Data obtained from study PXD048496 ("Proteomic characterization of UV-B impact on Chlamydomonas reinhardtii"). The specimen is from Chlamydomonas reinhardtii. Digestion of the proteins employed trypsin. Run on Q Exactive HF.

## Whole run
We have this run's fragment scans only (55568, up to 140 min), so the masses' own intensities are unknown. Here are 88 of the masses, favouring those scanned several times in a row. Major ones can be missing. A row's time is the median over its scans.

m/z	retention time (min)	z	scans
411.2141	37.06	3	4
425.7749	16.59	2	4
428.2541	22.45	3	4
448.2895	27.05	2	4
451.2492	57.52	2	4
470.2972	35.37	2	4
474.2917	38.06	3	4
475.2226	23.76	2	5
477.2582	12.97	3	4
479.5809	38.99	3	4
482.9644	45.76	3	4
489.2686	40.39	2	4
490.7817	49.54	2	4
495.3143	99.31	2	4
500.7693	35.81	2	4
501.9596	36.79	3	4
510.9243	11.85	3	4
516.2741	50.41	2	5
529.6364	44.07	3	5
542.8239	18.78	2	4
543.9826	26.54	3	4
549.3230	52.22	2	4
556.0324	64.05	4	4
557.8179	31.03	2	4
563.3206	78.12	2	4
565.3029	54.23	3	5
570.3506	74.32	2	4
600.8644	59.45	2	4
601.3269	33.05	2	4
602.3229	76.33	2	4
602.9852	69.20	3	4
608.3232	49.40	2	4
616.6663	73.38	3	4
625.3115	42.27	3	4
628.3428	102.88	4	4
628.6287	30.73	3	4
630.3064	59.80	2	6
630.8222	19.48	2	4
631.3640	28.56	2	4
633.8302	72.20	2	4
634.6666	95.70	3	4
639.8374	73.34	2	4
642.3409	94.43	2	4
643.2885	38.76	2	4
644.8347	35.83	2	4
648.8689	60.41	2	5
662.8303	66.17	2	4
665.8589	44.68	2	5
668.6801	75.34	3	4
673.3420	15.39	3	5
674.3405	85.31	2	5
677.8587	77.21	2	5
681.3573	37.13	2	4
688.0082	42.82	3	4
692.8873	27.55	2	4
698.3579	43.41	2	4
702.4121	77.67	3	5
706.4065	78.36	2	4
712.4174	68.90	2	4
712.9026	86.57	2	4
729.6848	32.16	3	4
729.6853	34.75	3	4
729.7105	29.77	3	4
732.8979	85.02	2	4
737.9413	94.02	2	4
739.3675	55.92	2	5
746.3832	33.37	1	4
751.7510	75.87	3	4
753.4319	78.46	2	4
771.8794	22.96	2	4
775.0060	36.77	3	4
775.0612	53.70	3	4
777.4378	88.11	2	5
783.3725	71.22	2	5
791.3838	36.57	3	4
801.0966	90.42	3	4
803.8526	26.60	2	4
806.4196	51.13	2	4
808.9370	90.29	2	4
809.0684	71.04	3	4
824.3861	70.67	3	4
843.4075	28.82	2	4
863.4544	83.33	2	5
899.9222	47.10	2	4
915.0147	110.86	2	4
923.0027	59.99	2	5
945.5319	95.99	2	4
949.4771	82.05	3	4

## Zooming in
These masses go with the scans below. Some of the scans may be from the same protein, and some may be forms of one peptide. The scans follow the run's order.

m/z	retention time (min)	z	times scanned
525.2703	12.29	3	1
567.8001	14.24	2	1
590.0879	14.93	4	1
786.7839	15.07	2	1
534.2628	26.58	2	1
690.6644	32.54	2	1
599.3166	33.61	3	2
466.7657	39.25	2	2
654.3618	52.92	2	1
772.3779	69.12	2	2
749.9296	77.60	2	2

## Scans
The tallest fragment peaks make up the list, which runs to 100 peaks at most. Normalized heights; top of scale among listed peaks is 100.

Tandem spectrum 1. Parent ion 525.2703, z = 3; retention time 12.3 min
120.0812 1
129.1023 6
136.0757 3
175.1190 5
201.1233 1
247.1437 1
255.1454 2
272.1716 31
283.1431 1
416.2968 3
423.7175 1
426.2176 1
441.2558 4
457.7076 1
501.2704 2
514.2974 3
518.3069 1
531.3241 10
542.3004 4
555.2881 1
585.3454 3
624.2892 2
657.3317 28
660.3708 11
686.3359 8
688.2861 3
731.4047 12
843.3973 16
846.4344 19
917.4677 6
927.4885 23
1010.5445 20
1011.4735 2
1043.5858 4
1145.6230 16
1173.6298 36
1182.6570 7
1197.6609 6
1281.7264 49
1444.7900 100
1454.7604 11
Plausible peptides:
#1 GRGGLTDADAEDLKR 99%
Peak annotations:
175.1190,y1
416.2968,y3
423.7175,y7²⁺
441.2558,b5
514.2974,y4-NH3
531.3241,y4
542.3004,b6
657.3317,b7
660.3708,y5
731.4047,y6
843.3973,b9
846.4344,y7
917.4677,y8
Likely co-fragmented peptide: KYVVRPSSGVVEPR [z=3] - y2 272.1716, y9 927.4885, y11 1182.6570, y12 1281.7264, y13 1444.7900

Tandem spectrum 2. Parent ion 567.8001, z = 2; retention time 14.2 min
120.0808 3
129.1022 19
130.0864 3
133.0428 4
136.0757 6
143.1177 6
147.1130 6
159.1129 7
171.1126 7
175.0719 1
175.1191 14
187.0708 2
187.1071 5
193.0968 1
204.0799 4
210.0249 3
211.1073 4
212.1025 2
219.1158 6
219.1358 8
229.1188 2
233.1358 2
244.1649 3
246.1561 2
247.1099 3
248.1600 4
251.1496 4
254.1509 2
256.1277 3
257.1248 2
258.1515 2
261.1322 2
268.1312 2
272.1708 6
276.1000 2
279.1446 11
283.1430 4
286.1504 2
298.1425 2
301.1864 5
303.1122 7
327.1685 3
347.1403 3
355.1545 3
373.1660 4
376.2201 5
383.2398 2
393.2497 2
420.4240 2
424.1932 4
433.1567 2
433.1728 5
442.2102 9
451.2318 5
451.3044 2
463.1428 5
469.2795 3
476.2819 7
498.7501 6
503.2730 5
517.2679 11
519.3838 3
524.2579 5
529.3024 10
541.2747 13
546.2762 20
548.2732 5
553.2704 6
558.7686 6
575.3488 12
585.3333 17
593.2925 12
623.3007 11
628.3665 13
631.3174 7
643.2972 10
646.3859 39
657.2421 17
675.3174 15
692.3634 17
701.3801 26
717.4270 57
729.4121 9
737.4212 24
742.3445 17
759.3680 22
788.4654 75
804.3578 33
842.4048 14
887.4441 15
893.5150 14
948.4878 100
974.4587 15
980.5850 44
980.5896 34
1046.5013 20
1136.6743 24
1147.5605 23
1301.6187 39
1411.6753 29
Plausible peptides:
#1 SVC(cam)AAAVTTVR 99%
Peak annotations:
133.0428,C(cam) immonium
159.1129,a2
175.1191,y1
187.1071,b2
303.1122,int(C(cam)AA)
347.1403,b3
476.2819,y4
575.3488,y5
628.3665,y6-H2O
646.3859,y6
717.4270,y7
742.3445,b8-H2O
788.4654,y8
948.4878,y9
Likely co-fragmented peptide: VAVQGPTGGKEEGWGAR [z=3] - b2 171.1126, y2 246.1561, y5 546.2762, y6 675.3174, y7 804.3578, y10 1046.5013, y13 1301.6187

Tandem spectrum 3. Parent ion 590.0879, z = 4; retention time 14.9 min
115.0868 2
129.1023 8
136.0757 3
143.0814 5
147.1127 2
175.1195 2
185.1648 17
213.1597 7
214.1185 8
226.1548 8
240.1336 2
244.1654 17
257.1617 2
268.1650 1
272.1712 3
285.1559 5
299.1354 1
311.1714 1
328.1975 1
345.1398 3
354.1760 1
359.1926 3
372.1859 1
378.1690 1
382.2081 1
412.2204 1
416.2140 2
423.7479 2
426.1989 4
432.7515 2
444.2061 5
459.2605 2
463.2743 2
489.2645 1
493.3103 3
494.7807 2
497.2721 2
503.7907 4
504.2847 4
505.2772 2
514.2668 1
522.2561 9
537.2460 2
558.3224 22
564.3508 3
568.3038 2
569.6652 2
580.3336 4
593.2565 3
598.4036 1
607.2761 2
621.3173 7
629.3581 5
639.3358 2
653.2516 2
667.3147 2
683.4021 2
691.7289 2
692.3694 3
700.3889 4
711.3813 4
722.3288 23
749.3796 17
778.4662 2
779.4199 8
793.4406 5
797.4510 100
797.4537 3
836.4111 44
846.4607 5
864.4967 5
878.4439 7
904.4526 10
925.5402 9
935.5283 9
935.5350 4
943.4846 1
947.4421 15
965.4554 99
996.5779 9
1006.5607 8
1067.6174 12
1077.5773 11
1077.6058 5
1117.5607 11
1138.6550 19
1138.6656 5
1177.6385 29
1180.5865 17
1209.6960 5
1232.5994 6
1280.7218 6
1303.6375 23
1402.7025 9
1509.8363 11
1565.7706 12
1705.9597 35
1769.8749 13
Plausible peptides:
#1 AAAAAAPKPVASAAAAAAKPAAPSGGIK 98%
Peak annotations:
115.0868,a2
129.1023,y1-H2O
143.0814,b2
147.1127,y1
214.1185,b3
240.1336,int(AAP)
257.1617,a4
268.1650,int(PVA)
285.1559,b4
299.1354,int(PSGG)
311.1714,int(AAAP)
412.2204,int(PSGGI)
463.2743,y10²⁺
493.3103,int(PKPVA)
494.7807,b12-H2O²⁺
497.2721,int(PVASAA)
503.7907,b12²⁺
558.3224,y6
629.3581,y7
691.7289,y24³⁺
700.3889,y8
711.3813,y17-NH3²⁺
797.4510,y9
925.5402,y10
996.5779,y11
1006.5607,b12
1067.6174,y12
1077.6058,b13
1138.6550,y13
1209.6960,y14
1280.7218,y15
1509.8363,y18
1705.9597,y20
Likely co-fragmented peptide: VIESGAVYDPK [z=2] - b2 213.1597, y2 244.1654, y3 359.1926, y4 522.2561, y7 749.3796, y8 836.4111, y9 965.4554

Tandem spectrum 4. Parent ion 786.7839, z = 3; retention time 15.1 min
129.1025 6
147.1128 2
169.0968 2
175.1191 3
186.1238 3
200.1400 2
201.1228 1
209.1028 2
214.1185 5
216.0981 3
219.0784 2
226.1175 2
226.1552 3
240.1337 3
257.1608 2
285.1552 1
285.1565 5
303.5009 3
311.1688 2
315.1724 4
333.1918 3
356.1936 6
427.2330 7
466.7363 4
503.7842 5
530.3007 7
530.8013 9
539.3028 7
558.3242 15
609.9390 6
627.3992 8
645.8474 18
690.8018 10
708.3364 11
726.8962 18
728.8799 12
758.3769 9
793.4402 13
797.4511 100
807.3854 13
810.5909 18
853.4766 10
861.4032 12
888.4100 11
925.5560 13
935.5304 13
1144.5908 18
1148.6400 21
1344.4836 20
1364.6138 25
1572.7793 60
Plausible peptides:
#1 AAAAAAPKPVASAAAAAAKPAAPSGGIK with an M+1 precursor 90%
Peak annotations:
129.1025,y1-H2O
147.1128,y1
186.1238,a3
214.1185,b3
240.1337,int(AAP)
257.1608,a4
285.1552,b4
311.1688,int(AAAP)
356.1936,b5
427.2330,b6
503.7842,b12²⁺
530.3007,b13-H2O²⁺
530.8013,b13-H2O²⁺ 13C
539.3028,b13²⁺
558.3242,y6
797.4511,y9
853.4766,y20²⁺
925.5560,y10
1148.6400,b14

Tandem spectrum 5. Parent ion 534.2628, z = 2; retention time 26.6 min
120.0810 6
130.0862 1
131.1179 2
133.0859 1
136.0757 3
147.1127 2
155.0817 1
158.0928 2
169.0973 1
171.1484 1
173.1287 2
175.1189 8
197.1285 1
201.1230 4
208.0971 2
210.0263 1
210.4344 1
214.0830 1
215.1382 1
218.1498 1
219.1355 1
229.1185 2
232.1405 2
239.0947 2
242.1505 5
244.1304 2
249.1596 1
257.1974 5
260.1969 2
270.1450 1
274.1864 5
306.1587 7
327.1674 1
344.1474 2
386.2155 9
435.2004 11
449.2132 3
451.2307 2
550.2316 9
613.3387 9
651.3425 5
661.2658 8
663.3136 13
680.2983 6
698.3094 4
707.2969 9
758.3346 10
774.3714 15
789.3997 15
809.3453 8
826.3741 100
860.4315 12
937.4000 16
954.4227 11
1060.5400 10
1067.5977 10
Plausible peptides:
#1 IQYLDEMR 99%
Peak annotations:
136.0757,Y immonium
158.0928,y1-NH3
175.1189,y1
201.1230,int(LD-CO)
229.1185,int(LD)
242.1505,b2
306.1587,y2
435.2004,y3
550.2316,y4
663.3136,y5
809.3453,y6-NH3
826.3741,y6
937.4000,y7-NH3
954.4227,y7

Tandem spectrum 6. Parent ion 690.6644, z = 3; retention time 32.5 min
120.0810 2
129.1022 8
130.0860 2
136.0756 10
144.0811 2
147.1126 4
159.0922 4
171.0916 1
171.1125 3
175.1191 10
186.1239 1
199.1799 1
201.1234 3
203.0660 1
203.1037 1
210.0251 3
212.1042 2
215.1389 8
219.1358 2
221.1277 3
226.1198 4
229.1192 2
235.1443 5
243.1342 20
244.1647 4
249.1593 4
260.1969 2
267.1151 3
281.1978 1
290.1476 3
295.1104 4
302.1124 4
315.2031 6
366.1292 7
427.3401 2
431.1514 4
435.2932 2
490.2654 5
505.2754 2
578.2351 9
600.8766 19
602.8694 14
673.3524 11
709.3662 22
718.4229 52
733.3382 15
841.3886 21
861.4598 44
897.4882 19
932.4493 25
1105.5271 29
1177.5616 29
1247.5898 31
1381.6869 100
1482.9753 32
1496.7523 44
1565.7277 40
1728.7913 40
Plausible peptides:
#1 LEVYGSSSAAEDGKWSIDR 99%
Peak annotations:
136.0756,Y immonium
159.0922,W immonium
175.1191,y1
215.1389,a2
243.1342,b2
290.1476,y2
490.2654,y4
505.2754,b4
861.4598,y7
1105.5271,y9
1247.5898,y11
1565.7277,y15
1728.7913,y16

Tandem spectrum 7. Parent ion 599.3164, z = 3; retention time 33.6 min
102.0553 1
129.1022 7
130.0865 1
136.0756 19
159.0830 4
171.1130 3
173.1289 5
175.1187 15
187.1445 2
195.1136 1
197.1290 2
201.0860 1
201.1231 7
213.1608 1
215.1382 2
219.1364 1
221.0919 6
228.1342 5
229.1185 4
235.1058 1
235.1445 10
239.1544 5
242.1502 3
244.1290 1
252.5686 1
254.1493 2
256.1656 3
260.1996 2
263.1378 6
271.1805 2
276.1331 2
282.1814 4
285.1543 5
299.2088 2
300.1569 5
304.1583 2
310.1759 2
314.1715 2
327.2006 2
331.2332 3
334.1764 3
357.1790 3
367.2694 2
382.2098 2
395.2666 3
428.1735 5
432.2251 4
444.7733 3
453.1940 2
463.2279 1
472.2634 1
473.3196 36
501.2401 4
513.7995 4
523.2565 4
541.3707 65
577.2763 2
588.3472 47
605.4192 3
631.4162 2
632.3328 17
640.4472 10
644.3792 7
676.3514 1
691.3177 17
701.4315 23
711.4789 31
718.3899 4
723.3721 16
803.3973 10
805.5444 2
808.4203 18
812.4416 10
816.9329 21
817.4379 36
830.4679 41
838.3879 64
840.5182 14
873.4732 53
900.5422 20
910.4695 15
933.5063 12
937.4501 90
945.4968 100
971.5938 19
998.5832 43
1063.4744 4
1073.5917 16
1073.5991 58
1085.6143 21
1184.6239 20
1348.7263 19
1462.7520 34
Plausible peptides:
#1 YGINFQKDELDGLKR 99%
Peak annotations:
102.0553,E immonium
136.0756,Y immonium
175.1187,y1
221.0919,b2
285.1543,int(GIN)
299.2088,int(GLK)
334.1764,b3
432.2251,int(GINF)
473.3196,y4
577.2763,b5-H2O
588.3472,y5
701.4315,y6
723.3721,y12-NH3²⁺
808.4203,y14-NH3²⁺
816.9329,y14²⁺
817.4379,y14²⁺ 13C
830.4679,y7
945.4968,y8
1073.5917,y9
1184.6239,y10-NH3
1348.7263,y11
1462.7520,y12

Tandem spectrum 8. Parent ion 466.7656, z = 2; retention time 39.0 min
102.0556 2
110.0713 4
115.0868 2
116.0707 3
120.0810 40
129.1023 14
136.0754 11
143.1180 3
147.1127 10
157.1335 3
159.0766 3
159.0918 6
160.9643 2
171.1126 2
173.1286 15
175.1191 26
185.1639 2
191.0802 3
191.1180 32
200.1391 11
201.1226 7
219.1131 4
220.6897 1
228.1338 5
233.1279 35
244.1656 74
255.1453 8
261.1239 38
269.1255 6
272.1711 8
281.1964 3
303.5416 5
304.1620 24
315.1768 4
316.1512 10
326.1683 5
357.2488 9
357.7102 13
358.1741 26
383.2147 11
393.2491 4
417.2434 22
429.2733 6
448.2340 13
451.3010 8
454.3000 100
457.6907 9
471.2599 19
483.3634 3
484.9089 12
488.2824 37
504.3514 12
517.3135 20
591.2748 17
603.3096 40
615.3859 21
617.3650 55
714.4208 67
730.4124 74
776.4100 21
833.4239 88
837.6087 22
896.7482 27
Plausible peptides:
#1 AFPYPLPK 99%
Peak annotations:
120.0810,F immonium
129.1023,y1-H2O
136.0754,Y immonium
147.1127,y1
191.1180,a2
219.1131,b2
244.1656,y2
357.2488,y3
357.7102,y6²⁺
358.1741,int(PYP)
454.3000,y4
471.2599,int(PYPL)
617.3650,y5
714.4208,y6

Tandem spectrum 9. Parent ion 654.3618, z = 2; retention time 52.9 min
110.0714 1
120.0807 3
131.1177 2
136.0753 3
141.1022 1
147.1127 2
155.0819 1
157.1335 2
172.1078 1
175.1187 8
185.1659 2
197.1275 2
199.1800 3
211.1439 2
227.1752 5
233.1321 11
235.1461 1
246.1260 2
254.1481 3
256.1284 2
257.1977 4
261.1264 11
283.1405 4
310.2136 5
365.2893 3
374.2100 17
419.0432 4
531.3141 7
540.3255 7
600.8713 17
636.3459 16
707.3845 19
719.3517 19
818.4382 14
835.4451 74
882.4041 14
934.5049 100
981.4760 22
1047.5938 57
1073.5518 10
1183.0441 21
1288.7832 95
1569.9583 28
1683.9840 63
Plausible peptides:
#1 M(ox)LLVQAVSQFR 99%
Peak annotations:
120.0807,F immonium
175.1187,y1
197.1275,b2-CH4SO
199.1800,int(LL-CO)
227.1752,int(LL)
233.1321,a2
261.1264,b2
310.2136,b3-CH4SO
374.2100,b3
636.3459,y5
707.3845,y6
835.4451,y7
934.5049,y8
1047.5938,y9

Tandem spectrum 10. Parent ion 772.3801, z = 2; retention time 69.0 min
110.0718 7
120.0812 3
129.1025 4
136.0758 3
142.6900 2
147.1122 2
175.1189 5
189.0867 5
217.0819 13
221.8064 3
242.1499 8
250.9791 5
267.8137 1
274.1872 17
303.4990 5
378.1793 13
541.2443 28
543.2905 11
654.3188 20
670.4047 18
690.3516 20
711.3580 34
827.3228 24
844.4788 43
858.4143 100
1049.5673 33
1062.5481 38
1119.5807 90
Plausible peptides:
#1 SELQEVFGLYC(cam)AK 99%
Peak annotations:
120.0812,F immonium
129.1025,y1-H2O
136.0758,Y immonium
147.1122,y1
189.0867,a2
217.0819,b2
378.1793,y3
541.2443,y4
654.3188,y5
711.3580,y6
858.4143,y7

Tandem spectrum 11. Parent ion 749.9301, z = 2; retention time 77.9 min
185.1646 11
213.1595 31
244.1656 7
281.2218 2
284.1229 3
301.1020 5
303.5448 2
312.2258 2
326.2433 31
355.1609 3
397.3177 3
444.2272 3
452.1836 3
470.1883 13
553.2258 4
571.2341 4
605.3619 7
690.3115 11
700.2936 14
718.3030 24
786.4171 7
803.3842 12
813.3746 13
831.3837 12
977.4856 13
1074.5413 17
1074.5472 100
Plausible peptides:
#1 LVLVPADADTFLPK 90%
Peak annotations:
185.1646,a2
213.1595,b2
244.1656,y2
284.1229,int(PAD)
312.2258,int(VLV)
326.2433,b3
355.1609,int(PADA)
470.1883,int(PADAD)
571.2341,int(PADADT)
605.3619,y5
977.4856,y9
1074.5472,y10

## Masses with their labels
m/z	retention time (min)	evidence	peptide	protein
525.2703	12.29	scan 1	GRGGLTDADAEDLKR	Uncharacterized protein (A0A2K3DB95)
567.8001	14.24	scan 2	SVC(cam)AAAVTTVR	Elongation factor EF-3 (A0A2K3CXL2)
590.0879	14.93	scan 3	AAAAAAPKPVASAAAAAAKPAAPSGGIK	Elongation factor EF-3 (A0A2K3CXL2)
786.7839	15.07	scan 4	AAAAAAPKPVASAAAAAAKPAAPSGGIK with an M+1 precursor	Elongation factor EF-3 (A0A2K3CXL2)
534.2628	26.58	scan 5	IQYLDEMR	Uncharacterized protein (A0A2K3DB95)
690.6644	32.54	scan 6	LEVYGSSSAAEDGKWSIDR	Uncharacterized protein (A0A2K3DB95)
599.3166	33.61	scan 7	YGINFQKDELDGLKR	Uncharacterized protein (A0A2K3DB95)
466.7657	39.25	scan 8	AFPYPLPK	Uncharacterized protein (A0A2K3DB95)
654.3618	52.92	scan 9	M(ox)LLVQAVSQFR	Uncharacterized protein (A0A2K3DB95)
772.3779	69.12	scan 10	SELQEVFGLYC(cam)AK	Uncharacterized protein (A0A2K3DB95)
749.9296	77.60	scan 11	LVLVPADADTFLPK	Elongation factor EF-3 (A0A2K3CXL2)

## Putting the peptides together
- Scans 1, 5, 6, 7, 8, 9 and 10: 7 peptides of Uncharacterized protein (CHLRE_10g452450v5, A0A2K3DB95). These scans cover residues 60-67, 170-184, 525-539, 823-830, 849-867, 940-950 and 983-995 of its 1046 residues.
- Scans 2, 3, 4 and 11: 3 peptides of Elongation factor EF-3 (CHLRE_14g615950v5, A0A2K3CXL2). These scans cover residues 42-69, 354-367 and 386-396 of its 1073 residues.